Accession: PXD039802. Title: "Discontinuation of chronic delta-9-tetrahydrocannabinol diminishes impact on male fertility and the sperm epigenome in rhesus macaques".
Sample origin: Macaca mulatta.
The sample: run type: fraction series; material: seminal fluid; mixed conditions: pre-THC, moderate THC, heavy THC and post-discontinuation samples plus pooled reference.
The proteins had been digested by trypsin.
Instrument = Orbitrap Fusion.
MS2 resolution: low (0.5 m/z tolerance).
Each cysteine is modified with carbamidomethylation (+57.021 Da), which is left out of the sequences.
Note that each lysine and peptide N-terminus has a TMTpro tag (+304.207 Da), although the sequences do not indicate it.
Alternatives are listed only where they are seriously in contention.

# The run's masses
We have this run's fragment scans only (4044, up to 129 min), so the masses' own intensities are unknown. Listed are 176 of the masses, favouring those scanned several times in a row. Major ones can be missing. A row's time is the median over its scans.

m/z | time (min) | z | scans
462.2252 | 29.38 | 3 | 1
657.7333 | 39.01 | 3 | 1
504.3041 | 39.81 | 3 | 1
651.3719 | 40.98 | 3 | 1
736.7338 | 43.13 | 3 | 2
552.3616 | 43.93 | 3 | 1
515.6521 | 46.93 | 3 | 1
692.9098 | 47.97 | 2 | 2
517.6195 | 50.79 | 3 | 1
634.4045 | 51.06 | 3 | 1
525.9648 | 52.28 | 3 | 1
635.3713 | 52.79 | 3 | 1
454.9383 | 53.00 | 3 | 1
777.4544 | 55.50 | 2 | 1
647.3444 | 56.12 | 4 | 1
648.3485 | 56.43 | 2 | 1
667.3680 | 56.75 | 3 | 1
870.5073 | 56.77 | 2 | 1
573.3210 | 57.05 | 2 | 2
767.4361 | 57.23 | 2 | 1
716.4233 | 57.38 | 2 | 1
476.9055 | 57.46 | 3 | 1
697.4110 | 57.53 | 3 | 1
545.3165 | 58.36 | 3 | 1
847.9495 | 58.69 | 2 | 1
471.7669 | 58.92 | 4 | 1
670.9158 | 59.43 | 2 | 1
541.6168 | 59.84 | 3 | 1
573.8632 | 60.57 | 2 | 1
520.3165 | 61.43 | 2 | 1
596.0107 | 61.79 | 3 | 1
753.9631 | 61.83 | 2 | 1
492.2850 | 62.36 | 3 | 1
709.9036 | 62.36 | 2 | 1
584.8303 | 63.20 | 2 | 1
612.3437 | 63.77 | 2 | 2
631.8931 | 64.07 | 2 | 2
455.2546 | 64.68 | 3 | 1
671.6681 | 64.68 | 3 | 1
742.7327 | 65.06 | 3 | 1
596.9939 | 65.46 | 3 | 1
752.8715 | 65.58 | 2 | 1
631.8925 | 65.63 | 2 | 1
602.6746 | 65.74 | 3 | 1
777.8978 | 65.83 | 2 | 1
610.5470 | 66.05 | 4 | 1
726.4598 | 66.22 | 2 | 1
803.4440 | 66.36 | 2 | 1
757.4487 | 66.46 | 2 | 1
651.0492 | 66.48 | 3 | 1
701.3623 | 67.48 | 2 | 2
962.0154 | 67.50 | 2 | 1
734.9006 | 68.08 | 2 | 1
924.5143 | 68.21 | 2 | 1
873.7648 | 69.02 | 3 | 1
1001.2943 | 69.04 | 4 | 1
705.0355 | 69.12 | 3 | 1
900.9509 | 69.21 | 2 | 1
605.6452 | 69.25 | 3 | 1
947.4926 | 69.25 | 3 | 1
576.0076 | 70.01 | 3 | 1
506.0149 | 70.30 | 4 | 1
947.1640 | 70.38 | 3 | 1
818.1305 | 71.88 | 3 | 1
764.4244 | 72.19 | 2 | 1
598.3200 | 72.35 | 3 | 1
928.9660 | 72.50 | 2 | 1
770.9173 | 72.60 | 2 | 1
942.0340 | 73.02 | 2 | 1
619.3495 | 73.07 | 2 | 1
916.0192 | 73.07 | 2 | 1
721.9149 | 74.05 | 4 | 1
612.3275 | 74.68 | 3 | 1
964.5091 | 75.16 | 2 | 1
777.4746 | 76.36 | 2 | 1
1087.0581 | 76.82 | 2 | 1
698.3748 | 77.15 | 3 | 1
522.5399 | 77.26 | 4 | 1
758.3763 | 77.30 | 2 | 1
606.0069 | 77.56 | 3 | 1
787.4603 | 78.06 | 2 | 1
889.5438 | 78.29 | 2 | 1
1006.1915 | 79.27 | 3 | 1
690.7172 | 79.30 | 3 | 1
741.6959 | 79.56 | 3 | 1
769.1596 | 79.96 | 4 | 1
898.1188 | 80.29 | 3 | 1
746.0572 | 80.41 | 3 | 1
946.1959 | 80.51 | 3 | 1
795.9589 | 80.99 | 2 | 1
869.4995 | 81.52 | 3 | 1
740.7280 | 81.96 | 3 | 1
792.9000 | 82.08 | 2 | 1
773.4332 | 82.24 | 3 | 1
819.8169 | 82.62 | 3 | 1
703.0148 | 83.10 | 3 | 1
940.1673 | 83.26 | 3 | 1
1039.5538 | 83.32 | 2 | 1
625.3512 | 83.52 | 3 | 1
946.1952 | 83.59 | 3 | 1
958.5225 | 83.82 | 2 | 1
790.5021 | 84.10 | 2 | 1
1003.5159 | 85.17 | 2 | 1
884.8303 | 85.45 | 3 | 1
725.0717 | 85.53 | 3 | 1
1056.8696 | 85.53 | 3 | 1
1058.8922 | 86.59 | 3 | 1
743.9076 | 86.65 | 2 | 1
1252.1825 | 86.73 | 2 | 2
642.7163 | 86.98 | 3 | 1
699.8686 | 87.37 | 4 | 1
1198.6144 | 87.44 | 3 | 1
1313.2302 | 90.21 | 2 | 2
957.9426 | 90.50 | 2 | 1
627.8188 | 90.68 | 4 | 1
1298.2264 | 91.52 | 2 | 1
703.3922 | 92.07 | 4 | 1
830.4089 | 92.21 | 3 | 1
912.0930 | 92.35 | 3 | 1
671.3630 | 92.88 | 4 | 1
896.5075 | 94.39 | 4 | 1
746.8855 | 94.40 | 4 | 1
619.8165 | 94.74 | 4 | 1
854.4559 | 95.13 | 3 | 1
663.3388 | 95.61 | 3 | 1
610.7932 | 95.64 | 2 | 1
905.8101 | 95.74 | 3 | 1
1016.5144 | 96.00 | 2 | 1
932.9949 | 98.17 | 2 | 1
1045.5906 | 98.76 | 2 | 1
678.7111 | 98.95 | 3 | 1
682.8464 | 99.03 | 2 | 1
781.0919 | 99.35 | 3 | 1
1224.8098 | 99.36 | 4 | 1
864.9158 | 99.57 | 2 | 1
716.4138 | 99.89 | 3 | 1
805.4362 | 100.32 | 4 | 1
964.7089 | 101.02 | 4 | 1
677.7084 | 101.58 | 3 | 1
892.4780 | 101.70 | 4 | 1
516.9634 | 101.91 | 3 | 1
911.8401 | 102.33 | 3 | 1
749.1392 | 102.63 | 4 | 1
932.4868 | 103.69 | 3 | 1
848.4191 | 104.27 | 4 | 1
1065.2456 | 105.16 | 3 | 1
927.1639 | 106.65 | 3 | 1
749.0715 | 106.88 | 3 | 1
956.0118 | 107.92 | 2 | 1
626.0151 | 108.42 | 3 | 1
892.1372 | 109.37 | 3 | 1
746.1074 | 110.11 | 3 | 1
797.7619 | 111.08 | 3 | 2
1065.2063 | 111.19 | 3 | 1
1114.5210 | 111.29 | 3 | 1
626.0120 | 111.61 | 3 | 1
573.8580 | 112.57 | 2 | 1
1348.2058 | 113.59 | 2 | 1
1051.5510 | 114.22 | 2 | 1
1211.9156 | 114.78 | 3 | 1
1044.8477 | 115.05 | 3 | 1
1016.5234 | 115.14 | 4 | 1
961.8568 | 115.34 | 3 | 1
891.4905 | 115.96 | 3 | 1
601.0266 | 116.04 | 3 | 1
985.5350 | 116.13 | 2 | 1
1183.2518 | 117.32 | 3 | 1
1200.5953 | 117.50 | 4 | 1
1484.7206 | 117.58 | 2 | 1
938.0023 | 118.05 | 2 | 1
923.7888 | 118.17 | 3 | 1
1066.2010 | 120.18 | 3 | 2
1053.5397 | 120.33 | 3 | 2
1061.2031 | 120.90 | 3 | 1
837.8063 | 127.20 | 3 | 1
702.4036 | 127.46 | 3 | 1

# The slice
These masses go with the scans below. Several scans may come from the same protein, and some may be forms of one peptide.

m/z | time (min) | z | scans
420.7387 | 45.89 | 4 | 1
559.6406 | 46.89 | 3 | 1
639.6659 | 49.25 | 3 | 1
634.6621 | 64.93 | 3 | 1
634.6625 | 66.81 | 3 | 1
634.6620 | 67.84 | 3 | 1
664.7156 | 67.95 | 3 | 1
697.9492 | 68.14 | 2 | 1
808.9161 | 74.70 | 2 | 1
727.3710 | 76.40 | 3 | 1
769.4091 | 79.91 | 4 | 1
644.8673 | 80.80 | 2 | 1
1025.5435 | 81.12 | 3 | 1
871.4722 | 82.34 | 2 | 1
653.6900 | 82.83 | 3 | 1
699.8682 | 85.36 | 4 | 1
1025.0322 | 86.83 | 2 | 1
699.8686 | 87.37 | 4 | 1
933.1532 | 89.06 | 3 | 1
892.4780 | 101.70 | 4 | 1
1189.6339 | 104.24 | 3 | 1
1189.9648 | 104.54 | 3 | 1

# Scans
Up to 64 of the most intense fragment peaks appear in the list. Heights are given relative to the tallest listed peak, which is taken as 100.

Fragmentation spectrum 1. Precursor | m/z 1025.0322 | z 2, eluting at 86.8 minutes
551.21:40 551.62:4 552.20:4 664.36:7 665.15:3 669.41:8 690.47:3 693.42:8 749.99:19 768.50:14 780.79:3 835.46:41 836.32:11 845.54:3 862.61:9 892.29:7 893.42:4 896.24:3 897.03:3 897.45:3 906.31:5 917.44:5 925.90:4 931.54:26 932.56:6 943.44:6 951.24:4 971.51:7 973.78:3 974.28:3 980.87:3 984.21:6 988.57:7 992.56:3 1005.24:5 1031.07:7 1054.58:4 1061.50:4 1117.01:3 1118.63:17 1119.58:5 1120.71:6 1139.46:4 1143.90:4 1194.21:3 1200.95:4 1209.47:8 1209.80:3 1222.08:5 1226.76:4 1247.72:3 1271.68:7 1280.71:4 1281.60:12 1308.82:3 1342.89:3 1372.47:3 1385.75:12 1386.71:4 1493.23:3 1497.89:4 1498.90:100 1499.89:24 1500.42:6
Fragment annotation: b10 1498.90, y5 551.21, b5 931.54, b10 isotope 1499.89, b10++ 749.99, y10 1118.63, b4 768.50, b9 1385.75, y11 1281.60, b12++ 862.61, b3 669.41, b8 1271.68, b6 988.57, b6-NH3 971.51, y6 664.36, b5 isotope 932.56, y10 isotope 1119.58, y9 1061.50, b9 isotope 1386.71
First choice: QHVVYGPWNLPQSGY, 0.99
From: Extracellular matrix protein 1 (ECM1, A0A5K1UPK1)

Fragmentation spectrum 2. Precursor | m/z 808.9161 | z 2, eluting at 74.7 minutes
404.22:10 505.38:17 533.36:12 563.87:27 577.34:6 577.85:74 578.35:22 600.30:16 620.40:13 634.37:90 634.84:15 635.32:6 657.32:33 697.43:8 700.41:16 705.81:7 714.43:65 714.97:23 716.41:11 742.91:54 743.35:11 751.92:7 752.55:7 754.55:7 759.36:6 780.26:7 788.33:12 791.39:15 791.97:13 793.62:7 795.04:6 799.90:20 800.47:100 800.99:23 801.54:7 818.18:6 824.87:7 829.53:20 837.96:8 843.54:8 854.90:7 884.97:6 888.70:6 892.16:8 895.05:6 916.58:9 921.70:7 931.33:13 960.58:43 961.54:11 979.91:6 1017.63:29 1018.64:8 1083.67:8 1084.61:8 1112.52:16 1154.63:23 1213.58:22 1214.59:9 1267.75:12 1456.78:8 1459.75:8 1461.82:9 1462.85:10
Fragment annotation: b9++ 634.37, b8++ 577.85, b10++ 714.43, b11++ 742.91, b6 960.58, y6 657.32, b7 1017.63, b8 1154.63, y11 1213.58, b5 829.53, p-H2O++ 799.90, b2 505.38, y5 600.30, y10 1112.52, b9 1267.75, y7 788.33, b4 716.41, b6 isotope 961.54, b1 404.22, y11 isotope 1214.59, a11 1456.78, b7 isotope 1018.64
First choice: VTPNLMGHLCGN, 0.99
From: Extracellular matrix protein 1 (ECM1, A0A5K1UPK1)

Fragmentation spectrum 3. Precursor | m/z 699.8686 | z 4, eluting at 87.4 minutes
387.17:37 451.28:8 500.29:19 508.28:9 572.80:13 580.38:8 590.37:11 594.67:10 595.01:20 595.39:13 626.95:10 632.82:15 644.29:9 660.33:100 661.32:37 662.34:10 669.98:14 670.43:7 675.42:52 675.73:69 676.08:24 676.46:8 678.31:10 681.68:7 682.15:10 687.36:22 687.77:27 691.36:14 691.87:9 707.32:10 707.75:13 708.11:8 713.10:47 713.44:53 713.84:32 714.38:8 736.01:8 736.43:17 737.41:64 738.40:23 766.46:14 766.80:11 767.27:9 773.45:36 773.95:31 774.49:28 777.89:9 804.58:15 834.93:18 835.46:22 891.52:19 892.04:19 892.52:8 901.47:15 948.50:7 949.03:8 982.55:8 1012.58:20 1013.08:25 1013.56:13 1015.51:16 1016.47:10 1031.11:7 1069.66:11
Fragment annotation: y5 660.33, b4 737.41, b11++ 713.44, y5 isotope 661.32, y3 387.17, y6 773.45, b4 isotope 738.40, b16++ 1012.58, y4 500.29, b14++ 891.52, b13++ 834.93, y8 1015.51, y7 901.47, b8++ 572.80, b3 590.37, y8 isotope 1016.47, b12++ 777.89, y8++ 508.28, y7++ 451.28, b15++ 948.50
First choice: LDGFPPGRPSPENLNQICLPDR, 0.99
From: Extracellular matrix protein 1 (ECM1, A0A5K1UPK1)

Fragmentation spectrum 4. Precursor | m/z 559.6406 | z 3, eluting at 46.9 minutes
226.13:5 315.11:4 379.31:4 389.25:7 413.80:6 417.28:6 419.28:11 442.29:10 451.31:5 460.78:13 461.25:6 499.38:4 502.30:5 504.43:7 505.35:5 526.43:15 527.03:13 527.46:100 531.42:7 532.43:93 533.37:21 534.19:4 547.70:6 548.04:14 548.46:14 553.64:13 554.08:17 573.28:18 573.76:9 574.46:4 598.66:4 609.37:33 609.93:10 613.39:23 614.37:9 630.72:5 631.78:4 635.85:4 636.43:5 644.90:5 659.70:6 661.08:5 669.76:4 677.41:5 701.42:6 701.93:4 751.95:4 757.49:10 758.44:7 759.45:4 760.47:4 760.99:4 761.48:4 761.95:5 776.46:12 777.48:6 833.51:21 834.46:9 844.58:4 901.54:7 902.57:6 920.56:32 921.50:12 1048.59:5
Fragment annotation: b2 532.43, y8 920.56, y5 613.39, y7 833.51, b2 isotope 533.37, y10++ 573.28, p-H2O+++ 554.08, y4 526.43, y8++ 460.78, y6 776.46, y8 isotope 921.50, b1 419.28, b4 757.49, b6-H2O++ 442.29, y7 isotope 834.46, y5 isotope 614.37, y3 389.25, a2 504.43, b6 901.54, y6 isotope 777.48, b10++ 701.42, y7++ 417.28, b9++ 644.90, y9 1048.59, b6++ 451.31, b11++ 751.95, b5 844.58
First choice: NLPQSGYSHLTR, 0.99
From: Extracellular matrix protein 1 (ECM1, A0A5K1UPK1)

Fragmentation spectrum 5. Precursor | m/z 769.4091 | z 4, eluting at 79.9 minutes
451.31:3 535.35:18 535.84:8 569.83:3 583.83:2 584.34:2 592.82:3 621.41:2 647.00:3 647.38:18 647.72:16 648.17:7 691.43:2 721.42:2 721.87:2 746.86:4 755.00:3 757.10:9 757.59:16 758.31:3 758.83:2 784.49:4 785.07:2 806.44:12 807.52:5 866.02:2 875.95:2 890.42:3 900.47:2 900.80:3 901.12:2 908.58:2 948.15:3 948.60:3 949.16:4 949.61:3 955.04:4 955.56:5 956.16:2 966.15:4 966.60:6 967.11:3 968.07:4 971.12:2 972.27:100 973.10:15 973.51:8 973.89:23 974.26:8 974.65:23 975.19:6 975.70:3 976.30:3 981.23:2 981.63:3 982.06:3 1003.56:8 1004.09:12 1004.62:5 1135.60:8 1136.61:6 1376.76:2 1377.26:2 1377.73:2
Fragment annotation: y6++ 535.35, y10+++ 647.38, b4 806.44, y13+++ 757.10, b7 1135.60, b7 isotope 1136.61, b4 isotope 807.52, y1 451.31, b3 691.43, y3 621.41
First choice: AWEDTLDKYCDREYAVK, 0.99
From: Extracellular matrix protein 1 (ECM1, A0A5K1UPK1)

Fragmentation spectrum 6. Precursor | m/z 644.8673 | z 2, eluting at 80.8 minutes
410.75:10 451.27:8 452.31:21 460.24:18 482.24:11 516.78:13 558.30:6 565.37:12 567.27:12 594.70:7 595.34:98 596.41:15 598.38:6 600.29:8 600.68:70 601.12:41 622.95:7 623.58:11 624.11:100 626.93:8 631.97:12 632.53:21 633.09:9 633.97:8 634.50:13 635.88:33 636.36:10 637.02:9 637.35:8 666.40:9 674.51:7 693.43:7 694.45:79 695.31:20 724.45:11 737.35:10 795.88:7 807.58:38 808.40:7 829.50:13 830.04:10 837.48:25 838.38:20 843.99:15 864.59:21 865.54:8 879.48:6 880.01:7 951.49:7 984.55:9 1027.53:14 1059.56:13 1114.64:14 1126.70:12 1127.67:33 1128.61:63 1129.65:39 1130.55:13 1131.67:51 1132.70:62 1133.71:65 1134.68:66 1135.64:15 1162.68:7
Fragment annotation: y5 595.34, b3 694.45, b4 807.58, p-H2O++ 635.88, y7 837.48, b1 452.31, b5 864.59, b3 isotope 695.31, y5 isotope 596.41, b6 1027.53, b7 1114.64, b2 565.37, y6 724.45, y4 482.24, a3 666.40, b5 isotope 865.54, b4 isotope 808.40
First choice: FLEIGYSR, 0.99
From: Extracellular matrix protein 1 (ECM1, A0A5K1UPK1)

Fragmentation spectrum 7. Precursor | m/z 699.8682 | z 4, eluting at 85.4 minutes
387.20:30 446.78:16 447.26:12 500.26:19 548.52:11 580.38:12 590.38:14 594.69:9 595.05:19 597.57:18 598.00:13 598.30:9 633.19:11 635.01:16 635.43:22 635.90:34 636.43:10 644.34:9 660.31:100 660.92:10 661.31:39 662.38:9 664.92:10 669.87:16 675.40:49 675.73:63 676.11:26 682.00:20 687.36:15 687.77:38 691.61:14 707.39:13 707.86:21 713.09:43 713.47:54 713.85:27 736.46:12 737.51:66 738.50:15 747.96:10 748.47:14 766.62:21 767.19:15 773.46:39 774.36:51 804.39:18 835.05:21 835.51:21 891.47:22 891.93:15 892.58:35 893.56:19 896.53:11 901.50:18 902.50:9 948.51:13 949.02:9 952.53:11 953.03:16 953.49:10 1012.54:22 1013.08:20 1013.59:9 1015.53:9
The same precursor as scan 3, but 2 min earlier. The peaks in common include scan 3's b15++, b16++, y3, y4, y5, y6, y7 and y8.
Fragment annotation: y5 660.31, b4 737.51, b11++ 713.47, y6 773.46, y18+++ 687.77, y3 387.20, b14++ 891.47, b16++ 1012.54, b13++ 835.05, y4 500.26, y7 901.50, b4 isotope 738.50, b3 590.38, b15++ 948.51, b10++ 664.92, y8 1015.53, y7 isotope 902.50
First choice: LDGFPPGRPSPENLNQICLPDR, 0.99
From: Extracellular matrix protein 1 (ECM1, A0A5K1UPK1)

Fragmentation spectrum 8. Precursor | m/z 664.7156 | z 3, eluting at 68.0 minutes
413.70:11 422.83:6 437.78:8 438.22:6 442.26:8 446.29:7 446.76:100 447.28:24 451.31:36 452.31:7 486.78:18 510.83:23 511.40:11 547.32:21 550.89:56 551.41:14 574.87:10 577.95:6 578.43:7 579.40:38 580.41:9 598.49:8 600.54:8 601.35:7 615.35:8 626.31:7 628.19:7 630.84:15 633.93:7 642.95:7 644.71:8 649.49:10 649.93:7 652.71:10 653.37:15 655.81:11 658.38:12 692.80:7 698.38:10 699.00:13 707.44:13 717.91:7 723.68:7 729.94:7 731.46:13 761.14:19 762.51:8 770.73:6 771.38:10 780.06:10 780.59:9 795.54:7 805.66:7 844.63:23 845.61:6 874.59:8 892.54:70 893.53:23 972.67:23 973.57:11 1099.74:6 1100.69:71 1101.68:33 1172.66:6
Fragment annotation: y5++ 446.76, b7 1100.69, y5 892.54, b7++ 550.89, y2 579.40, y1 451.31, b7 isotope 1101.68, b5 844.63, y6++ 510.83, b6 972.67, y5 isotope 893.53, b2 547.32, b6++ 486.78, b4 731.46, b10++ 707.44, b6 isotope 973.57, b10-H2O++ 698.38, y11++ 780.06, y7++ 574.87, y2 isotope 580.41, b11-H2O++ 762.51, y5-H2O 874.59, y1 isotope 452.31, y4 795.54, b9-H2O++ 633.93, y10++ 723.68, b9++ 642.95, b5 isotope 845.61
First choice: ELPSLQQPSEQK, 0.99
From: Extracellular matrix protein 1 (ECM1, A0A5K1UPK1)

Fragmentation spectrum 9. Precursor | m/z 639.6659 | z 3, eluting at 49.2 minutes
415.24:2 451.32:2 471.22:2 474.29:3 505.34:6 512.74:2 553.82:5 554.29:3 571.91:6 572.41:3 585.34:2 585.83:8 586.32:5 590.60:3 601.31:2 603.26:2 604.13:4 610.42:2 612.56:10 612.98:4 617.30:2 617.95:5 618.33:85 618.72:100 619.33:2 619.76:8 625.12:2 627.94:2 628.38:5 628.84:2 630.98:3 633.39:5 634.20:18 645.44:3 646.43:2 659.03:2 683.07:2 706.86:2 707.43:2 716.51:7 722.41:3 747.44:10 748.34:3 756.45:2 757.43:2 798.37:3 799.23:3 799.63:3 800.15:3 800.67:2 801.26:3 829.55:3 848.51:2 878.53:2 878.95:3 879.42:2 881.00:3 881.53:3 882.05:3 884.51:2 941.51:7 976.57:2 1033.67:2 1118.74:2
Against scan 2, the neutral mass is about 300.16 Da heavier. Shared peaks include scan 2's b2, b4 and b5.
Fragment annotation: y6 747.44, b8++ 585.83, b4 716.51, y8 941.51, b2 505.34, y4 474.29, b10++ 722.41, y6 isotope 748.34, b5 829.55, y10++ 601.31, y7 884.51, y13++ 757.43, y5-NH3 617.30, b7 1033.67
First choice: VTPNLM[+15.9949]GHLCGNQR, 0.99
From: Extracellular matrix protein 1 (ECM1, A0A5K1UPK1)

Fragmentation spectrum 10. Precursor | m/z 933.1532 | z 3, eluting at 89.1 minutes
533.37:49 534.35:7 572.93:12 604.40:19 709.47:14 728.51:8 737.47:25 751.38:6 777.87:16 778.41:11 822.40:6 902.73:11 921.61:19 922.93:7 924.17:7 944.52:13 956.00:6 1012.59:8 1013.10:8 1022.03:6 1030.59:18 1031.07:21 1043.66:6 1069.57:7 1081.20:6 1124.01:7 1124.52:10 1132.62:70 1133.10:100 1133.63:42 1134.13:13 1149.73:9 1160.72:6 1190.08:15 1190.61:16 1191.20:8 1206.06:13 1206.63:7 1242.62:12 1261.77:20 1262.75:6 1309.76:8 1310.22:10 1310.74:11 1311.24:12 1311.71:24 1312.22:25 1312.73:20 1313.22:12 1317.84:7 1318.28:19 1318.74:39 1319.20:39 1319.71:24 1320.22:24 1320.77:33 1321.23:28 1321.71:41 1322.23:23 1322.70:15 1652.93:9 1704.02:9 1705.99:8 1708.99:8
Fragment annotation: y20++ 1132.62, b2 533.37, b4 737.47, b21++ or b10-NH3 1311.71, y18++ 1030.59, b12++ 777.87, y21++ 1190.08, a4 709.47, b19++ 1206.06, b8++ 572.93, y10 1242.62, b10-H2O 1310.74, y14 1652.93, b16++ 1012.59, b17++ 1069.57, b2 isotope 534.35
First choice: LDGFPPGRPSPENLNQICLPDR with an M+1 precursor, 0.80 or LDGFPPGRPSPENLNQ[+0.9840]ICLPDR, 0.05
From: Extracellular matrix protein 1 (ECM1, A0A5K1UPK1)

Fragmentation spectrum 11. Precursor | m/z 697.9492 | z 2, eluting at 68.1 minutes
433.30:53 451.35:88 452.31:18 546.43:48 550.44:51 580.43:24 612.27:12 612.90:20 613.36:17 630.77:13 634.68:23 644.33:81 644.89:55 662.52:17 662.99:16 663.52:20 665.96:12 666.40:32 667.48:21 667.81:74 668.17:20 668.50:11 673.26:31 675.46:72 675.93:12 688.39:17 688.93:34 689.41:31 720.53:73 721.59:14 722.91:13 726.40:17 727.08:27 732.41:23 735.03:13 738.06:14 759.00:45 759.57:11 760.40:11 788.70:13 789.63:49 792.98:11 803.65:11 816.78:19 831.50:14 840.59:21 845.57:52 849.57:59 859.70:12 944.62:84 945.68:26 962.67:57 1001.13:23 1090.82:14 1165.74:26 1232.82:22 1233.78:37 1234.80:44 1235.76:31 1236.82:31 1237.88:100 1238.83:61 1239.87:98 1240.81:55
Fragment annotation: y1 451.35, b6 944.62, y4 720.53, b3 675.46, y5 849.57, y6 962.67, b1 433.30, b5 845.57, y2 550.44, b2 546.43, p-H2O++ 688.93, b4 732.41, y3 663.52, y1 isotope 452.31, y4 isotope 721.59
First choice: QIEGLVK, 0.99
From: Endoplasmic reticulum lectin (EGK_03851, G7N7H1)

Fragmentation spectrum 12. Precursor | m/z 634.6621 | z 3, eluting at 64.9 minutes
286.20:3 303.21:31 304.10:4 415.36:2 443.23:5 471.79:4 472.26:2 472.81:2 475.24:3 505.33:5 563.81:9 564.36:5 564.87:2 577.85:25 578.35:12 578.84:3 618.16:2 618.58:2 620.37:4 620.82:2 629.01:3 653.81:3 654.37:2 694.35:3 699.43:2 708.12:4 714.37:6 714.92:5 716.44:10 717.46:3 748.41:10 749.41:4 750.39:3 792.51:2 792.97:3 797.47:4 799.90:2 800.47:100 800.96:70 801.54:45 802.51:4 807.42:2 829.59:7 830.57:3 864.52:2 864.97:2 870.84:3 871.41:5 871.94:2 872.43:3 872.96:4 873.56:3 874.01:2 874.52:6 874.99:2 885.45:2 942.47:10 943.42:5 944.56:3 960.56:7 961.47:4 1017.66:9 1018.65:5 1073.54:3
Against scan 9, the neutral mass is about 15.01 Da lighter. Recurring here: that scan's b2, b4 and b5. Shifted by that mass, divided by the ion's charge: that scan's b8++ to 577.85.
Fragment annotation: b12++ 800.47, y2 303.21, b8++ 577.85, b4 716.44, y8 942.47, y6 748.41, b7 1017.66, b5 829.59, b6 960.56, b10++ 714.37, b2 505.33, y8 isotope 943.42, y7++ 443.23, b7 isotope 1018.65, b6 isotope 961.47, y6 isotope 749.41, y8++ 471.79, b4 isotope 717.46, b5 isotope 830.57, y2-NH3 286.20, y4 475.24, y9 1073.54, y7 885.45, b13++ 864.52
First choice: VTPNLMGHLCGN[+0.9840]QR, 0.98
From: Extracellular matrix protein 1 (ECM1, A0A5K1UPK1)

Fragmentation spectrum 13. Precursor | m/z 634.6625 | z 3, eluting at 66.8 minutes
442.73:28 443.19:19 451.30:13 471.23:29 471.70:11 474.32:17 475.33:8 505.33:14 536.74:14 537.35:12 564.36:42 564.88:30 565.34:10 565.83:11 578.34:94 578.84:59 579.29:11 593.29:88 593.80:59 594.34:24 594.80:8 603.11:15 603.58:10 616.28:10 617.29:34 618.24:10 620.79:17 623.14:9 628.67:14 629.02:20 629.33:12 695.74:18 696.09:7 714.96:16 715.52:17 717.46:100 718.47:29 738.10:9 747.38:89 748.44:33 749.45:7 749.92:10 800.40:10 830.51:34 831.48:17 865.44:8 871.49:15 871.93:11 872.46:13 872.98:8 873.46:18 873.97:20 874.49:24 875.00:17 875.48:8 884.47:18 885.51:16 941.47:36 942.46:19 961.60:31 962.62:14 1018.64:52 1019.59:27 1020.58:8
The same precursor as scan 12, but 2 min later. A modification may sit on another residue here, which would move the fragments between the two sites. The peaks in common include scan 12's b2, b8++ and b12++.
Fragment annotation: b4 717.46, b8++ 578.34, y6 747.38, y10++ 593.29, b7 1018.64, y8 941.47, y5-NH3 617.29, b5 830.51, y6 isotope 748.44, b6 961.60, y8++ 471.23, b4 isotope 718.47, y7++ 442.73, b7 isotope 1019.59, p-H2O+++ 629.02, y8 isotope 942.46, y7 884.47, y4 474.32, b5 isotope 831.48, b10++ 714.96, b2 505.33, b6 isotope 962.62, y9++ 536.74, y13++ 749.92, y5-H2O 616.28, y5-NH3 isotope 618.24, b12++ 800.40
First choice: VTPN[+0.9840]LMGHLCGNQR, 0.98
From: Extracellular matrix protein 1 (ECM1, A0A5K1UPK1)

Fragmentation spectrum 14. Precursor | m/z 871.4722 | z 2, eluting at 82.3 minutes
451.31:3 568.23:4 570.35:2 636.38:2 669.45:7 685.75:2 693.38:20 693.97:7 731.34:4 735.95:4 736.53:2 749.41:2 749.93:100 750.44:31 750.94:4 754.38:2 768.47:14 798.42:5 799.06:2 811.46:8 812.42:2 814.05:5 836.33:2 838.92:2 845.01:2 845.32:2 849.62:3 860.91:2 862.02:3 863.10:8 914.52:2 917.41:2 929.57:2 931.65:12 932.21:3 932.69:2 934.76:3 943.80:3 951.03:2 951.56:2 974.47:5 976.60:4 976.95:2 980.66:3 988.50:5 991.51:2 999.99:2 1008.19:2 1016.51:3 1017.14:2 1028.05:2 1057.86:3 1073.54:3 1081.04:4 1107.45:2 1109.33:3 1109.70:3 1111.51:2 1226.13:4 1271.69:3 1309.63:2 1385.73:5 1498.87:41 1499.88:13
Relative to scan 1, this peptide measures about 307.12 Da lighter. Recurring here: that scan's b3, b4, b5, b6, b8, b9, b10 and b10++. Shifted by that mass: scan 1's y9 to 754.38 (y6 here), y10 to 811.46 (y7 here), y11 to 974.47 (y8 here).
Fragment annotation: b10++ 749.93, b10 1498.87, b4-H2O 750.44, b9++ 693.38, b4 768.47, b10 isotope 1499.88, b5 931.65, y7 811.46, b3 669.45, b6 988.50, b9 1385.73, y8 974.47, b8 1271.69, y9 1073.54, y7 isotope 812.42, y6 754.38, b5-NH3 914.52, b2 570.35
First choice: QHVVYGPWNLPQ, 0.99
From: Extracellular matrix protein 1 (ECM1, A0A5K1UPK1)

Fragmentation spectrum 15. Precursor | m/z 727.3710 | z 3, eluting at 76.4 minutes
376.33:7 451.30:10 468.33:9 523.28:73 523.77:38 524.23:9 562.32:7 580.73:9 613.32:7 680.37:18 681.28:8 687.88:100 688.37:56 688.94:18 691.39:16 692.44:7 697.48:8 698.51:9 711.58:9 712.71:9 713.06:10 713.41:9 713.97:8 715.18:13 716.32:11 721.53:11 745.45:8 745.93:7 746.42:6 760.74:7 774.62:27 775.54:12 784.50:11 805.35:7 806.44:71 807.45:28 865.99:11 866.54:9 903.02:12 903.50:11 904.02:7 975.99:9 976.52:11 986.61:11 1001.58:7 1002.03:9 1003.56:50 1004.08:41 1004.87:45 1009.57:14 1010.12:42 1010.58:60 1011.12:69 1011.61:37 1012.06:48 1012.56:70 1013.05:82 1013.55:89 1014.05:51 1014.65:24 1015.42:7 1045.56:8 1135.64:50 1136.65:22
Against scan 5, this peptide measures about 894.52 Da lighter. The peaks in common include scan 5's b3, b4 and b7.
Fragment annotation: y8++ 687.88, y5++ 523.28, b4 806.44, b7 1135.64, b11++ 1003.56, b4 isotope 807.45, b7 isotope 1136.65, b3 691.39, y11++ 903.02, p-H2O+++ 721.53, b9++ 865.99, b8++ 784.50, y6++ 580.73, y5 1045.56, y9++ 745.45, b1 376.33, y4 613.32, b2 562.32, b3 isotope 692.44
First choice: AWEDTLDKYCDR, 0.99
From: Extracellular matrix protein 1 (ECM1, A0A5K1UPK1)

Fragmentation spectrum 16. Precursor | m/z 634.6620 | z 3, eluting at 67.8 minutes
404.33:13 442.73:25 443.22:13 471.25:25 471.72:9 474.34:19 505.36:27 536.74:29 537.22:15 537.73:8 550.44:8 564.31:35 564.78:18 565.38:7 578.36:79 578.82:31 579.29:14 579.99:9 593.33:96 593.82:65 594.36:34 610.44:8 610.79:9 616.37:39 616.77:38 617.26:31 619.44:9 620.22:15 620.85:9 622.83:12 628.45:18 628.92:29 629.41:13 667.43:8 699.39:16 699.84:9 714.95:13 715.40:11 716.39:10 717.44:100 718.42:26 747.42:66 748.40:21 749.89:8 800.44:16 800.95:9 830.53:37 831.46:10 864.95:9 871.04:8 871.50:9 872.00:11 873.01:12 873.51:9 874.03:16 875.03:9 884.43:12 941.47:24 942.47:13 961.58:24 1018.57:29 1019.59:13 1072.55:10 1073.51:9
The same precursor as scan 13. The peaks in common include that scan's y6, y7, y7++, y8, y8++, y9++, y10++ and y13++.
Fragment annotation: b4 717.44, y10++ 593.33, b8++ 578.36, y6 747.42, y5-H2O 616.37, b5 830.53, b7 1018.57, y9++ 536.74, p-H2O+++ 628.92, b2 505.36, b4 isotope 718.42, y8++ 471.25, y7++ 442.73, b6 961.58, y8 941.47, y6 isotope 748.40, y4 474.34, b12++ 800.44, y12++ or b4-H2O 699.39, b10++ 714.95, b7 isotope 1019.59, y8 isotope 942.47, b1 404.33, y7 884.43, b5 isotope 831.46, y9 1072.55, y13++ 749.89
First choice: VTPN[+0.9840]LMGHLCGNQR, 0.98
From: Extracellular matrix protein 1 (ECM1, A0A5K1UPK1)

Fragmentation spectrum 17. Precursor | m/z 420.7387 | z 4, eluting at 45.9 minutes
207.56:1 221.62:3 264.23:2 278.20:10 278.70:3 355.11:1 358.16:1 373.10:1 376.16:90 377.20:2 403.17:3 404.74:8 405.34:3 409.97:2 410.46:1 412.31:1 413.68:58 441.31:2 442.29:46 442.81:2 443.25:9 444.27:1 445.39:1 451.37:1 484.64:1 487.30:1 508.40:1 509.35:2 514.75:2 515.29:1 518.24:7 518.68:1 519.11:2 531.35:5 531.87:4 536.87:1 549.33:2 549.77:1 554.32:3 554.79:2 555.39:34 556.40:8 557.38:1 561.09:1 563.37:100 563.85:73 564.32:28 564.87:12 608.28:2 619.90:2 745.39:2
Fragment annotation: y10++ 563.37, y10+++ 376.16, y11+++ 413.68, b1 442.29, b2 555.39, b2++ 278.20, b2 isotope 556.40, y10-H2O++ 554.32, b1++ 221.62, y9++ 514.75
First choice: HIPGLIHNM[+15.9949]TAR, 0.90
From: Extracellular matrix protein 1 (ECM1, A0A5K1UPK1)

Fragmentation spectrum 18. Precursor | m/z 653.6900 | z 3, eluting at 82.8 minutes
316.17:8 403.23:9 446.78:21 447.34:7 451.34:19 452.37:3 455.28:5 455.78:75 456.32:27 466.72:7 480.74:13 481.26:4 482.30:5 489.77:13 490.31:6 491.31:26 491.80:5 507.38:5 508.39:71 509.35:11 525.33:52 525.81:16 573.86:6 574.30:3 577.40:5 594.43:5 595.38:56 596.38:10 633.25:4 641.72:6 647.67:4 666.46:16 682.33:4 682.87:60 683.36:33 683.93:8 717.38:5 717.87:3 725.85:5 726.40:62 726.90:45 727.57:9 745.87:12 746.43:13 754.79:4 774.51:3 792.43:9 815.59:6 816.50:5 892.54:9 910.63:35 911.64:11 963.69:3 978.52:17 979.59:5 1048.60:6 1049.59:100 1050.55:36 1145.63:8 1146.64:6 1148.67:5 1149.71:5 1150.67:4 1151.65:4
Fragment annotation: b7 1049.59, y6++ 455.78, y2 508.39, b11++ 726.40, b10++ 682.87, y3 595.38, b7++ 525.33, b7 isotope 1050.55, y6 910.63, y7++ or y2-NH3 491.31, y6-H2O++ 446.78, y1 451.34, b6 978.52, y4 666.46, b6++ 489.77, b6-H2O++ 480.74, b12-H2O++ 745.87, y2 isotope 509.35, y6 isotope 911.64, y3 isotope 596.38, b5 or y12++ 792.43, y6-H2O 892.54, b2 447.34, b8++ 573.86, y8-H2O 1149.71, y3-H2O 577.40, b6 isotope 979.59, b11-H2O++ 717.38, b5-H2O 774.51, y1 isotope 452.37
First choice: AADETWAPFASGK, 0.99
From: Transthyretin (TTR, A0A5F8AU90)

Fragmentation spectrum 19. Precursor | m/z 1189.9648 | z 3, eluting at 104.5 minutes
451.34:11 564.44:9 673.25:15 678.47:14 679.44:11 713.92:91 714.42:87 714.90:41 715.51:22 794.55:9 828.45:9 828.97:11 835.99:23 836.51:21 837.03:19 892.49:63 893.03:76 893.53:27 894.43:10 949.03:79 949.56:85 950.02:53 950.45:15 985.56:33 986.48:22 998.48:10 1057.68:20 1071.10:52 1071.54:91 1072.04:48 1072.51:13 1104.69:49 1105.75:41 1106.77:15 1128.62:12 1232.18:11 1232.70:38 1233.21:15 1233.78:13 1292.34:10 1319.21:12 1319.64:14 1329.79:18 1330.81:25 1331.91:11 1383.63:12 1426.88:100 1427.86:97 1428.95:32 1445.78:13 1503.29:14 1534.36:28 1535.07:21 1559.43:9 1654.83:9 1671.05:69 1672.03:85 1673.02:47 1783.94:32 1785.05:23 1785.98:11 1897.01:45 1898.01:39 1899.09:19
Fragment annotation: y11 1426.88, y11 isotope 1427.86, y11++ 713.92, b17++ 1071.54, y13 isotope 1672.03, b15++ 949.56, y13 1671.05, y14++ 892.49, y7 1104.69, y7 isotope 1105.75, y9 or b21++ 1232.70, y14 1783.94, y14 isotope 1785.05, y13++ 835.99, y10 1329.79, y3 678.47, b25++ 1445.78, y1 451.34, b16++ 998.48, b27++ 1559.43, y2 564.44, b13++ 828.45
First choice: ACPSHQ[+0.9840]PDISSGLELPFPPGAPTLDNIK, 0.30 or ACPSHQPDISSGLELPFPPGAPTLDN[+0.9840]IK, 0.30
From: Extracellular matrix protein 1 (ECM1, A0A5K1UPK1), if the peptide is right

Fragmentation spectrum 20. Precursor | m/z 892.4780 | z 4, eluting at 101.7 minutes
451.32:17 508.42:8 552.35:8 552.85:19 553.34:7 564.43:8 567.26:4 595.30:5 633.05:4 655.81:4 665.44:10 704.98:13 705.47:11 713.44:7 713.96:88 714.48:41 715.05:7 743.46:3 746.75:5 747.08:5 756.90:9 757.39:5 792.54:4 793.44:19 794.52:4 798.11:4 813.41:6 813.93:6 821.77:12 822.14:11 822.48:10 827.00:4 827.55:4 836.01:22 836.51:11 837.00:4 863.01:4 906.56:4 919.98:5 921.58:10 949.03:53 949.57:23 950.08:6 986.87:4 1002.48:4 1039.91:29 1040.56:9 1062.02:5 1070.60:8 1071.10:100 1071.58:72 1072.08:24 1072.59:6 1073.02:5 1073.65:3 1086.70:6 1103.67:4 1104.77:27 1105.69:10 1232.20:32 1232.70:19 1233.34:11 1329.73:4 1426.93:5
Fragment annotation: b17++ 1071.10, y11++ 713.96, b15++ 949.03, b21++ 1232.20, y7 1104.77, y13++ 836.01, y9 1232.70, y7++ 552.85, y4 793.44, y1 451.32, y10++ 665.44, y7 isotope 1105.69, a2 508.42, y2 564.43, y7-H2O 1086.70, y11 1426.93, b9++ 655.81, y4 isotope 794.52, y5 906.56, y10 1329.73
First choice: ACPSHQPDISSGLELPFPPGAPTLDNIK, 0.90
From: Extracellular matrix protein 1 (ECM1, A0A5K1UPK1)

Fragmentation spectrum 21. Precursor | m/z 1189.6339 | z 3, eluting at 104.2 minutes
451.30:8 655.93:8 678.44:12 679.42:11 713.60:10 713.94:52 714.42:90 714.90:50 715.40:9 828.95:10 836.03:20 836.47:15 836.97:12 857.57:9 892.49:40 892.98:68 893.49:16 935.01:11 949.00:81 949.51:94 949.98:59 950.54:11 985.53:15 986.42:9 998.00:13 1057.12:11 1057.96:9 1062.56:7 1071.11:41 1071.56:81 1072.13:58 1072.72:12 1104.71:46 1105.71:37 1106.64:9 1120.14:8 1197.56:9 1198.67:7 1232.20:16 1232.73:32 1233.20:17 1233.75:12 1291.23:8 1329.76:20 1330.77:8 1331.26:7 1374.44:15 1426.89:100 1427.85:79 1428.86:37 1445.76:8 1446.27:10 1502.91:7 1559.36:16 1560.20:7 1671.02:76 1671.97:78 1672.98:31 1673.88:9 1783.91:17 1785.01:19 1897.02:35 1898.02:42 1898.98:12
Same neutral mass as scan 20, at another charge, but 3 min later. Recurring here: scan 20's b21++, y1, y7, y9, y10, y11, y11++ and y13++.
Fragment annotation: y11 1426.89, b15++ 949.00, y11 isotope 1427.85, y13 isotope 1671.97, y13 1671.02, y11++ 713.94, y7 1104.71, b15 isotope 1898.02, b17++ 1071.11, b14++ or y14++ 892.49, y7 isotope 1105.71, b15 1897.02, y9 1232.73, y13++ 836.03, y10 1329.76, b14 isotope 1785.01, b14 1783.91, b21++ 1232.20, b6 985.53, b16++ 998.00, y3 678.44, b6 isotope 986.42, b5 857.57, b8 1197.56, y1 451.30, y10 isotope 1330.77, b9++ 655.93, b23++ 1331.26, b8 isotope 1198.67
First choice: ACPSHQPDISSGLELPFPPGAPTLDNIK, 0.99
From: Extracellular matrix protein 1 (ECM1, A0A5K1UPK1)

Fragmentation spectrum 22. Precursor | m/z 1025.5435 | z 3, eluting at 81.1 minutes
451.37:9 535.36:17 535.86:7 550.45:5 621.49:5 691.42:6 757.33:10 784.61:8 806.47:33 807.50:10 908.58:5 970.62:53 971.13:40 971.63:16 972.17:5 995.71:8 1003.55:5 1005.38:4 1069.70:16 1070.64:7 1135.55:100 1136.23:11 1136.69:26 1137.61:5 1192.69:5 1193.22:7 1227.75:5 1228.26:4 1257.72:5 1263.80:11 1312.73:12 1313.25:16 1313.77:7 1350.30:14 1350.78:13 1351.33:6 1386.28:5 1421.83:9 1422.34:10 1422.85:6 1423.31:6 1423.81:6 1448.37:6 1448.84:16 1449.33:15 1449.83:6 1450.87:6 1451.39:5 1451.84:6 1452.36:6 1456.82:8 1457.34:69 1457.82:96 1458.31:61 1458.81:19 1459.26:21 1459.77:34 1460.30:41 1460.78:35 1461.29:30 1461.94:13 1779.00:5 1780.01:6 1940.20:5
The same neutral mass as scan 5, in a different charge state. Shared peaks include scan 5's b3, b4, y1, y3, y6++ and y13+++.
Fragment annotation: b7 or y13++ 1135.55, y10++ 970.62, b4 806.47, y6++ 535.36, y6 1069.70, y16++ 1350.30, b16++ 1312.73, b4 isotope 807.50, y13+++ 757.33, y1 451.37, y4 or b8++ 784.61, y6 isotope 1070.64, b3 691.42, y14++ 1192.69, y10 1940.20, b14++ 1227.75, y2 550.45, y3 621.49
First choice: AWEDTLDKYCDREYAVK, 0.99
From: Extracellular matrix protein 1 (ECM1, A0A5K1UPK1)

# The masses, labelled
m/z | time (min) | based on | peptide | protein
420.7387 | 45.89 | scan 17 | HIPGLIHNM[+15.9949]TAR | ECM1
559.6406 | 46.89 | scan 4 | NLPQSGYSHLTR | ECM1
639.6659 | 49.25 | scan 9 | VTPNLM[+15.9949]GHLCGNQR | ECM1
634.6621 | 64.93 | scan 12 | VTPNLMGHLCGN[+0.9840]QR | ECM1
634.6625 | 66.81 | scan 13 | VTPN[+0.9840]LMGHLCGNQR | ECM1
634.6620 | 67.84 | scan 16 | VTPN[+0.9840]LMGHLCGNQR | ECM1
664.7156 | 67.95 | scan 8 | ELPSLQQPSEQK | ECM1
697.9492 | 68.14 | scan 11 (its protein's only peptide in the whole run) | QIEGLVK | Endoplasmic reticulum lectin (G7N7H1) (rests on one peptide)
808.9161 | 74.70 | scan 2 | VTPNLMGHLCGN | ECM1
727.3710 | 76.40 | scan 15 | AWEDTLDKYCDR | ECM1
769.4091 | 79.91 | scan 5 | AWEDTLDKYCDREYAVK | ECM1
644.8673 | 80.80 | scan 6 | FLEIGYSR | ECM1
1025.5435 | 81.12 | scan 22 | AWEDTLDKYCDREYAVK | ECM1
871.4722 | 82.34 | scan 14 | QHVVYGPWNLPQ | ECM1
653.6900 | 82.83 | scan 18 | AADETWAPFASGK | TTR
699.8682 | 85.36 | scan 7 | LDGFPPGRPSPENLNQICLPDR | ECM1
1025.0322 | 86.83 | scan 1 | QHVVYGPWNLPQSGY | ECM1
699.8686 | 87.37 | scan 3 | LDGFPPGRPSPENLNQICLPDR | ECM1
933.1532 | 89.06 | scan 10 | LDGFPPGRPSPENLNQICLPDR with an M+1 precursor (uncertain) | ECM1
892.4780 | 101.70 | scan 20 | ACPSHQPDISSGLELPFPPGAPTLDNIK | ECM1
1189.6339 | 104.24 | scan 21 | ACPSHQPDISSGLELPFPPGAPTLDNIK | ECM1
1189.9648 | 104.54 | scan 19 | ACPSHQ[+0.9840]PDISSGLELPFPPGAPTLDNIK (only a guess) | ECM1, if the peptide is right

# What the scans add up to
- Scans 1, 2, 3, 4, 5, 6, 7, 8, 9, 10, 12, 13, 14, 15, 16, 17, 20, 21 and 22: 12 peptides of Extracellular matrix protein 1 (ECM1, A0A5K1UPK1). These scans cover residues 143-154, 191-232, 239-246, 310-337, 388-404, 444-457 and 464-475 of its 567 residues. Scan 19 may belong here too.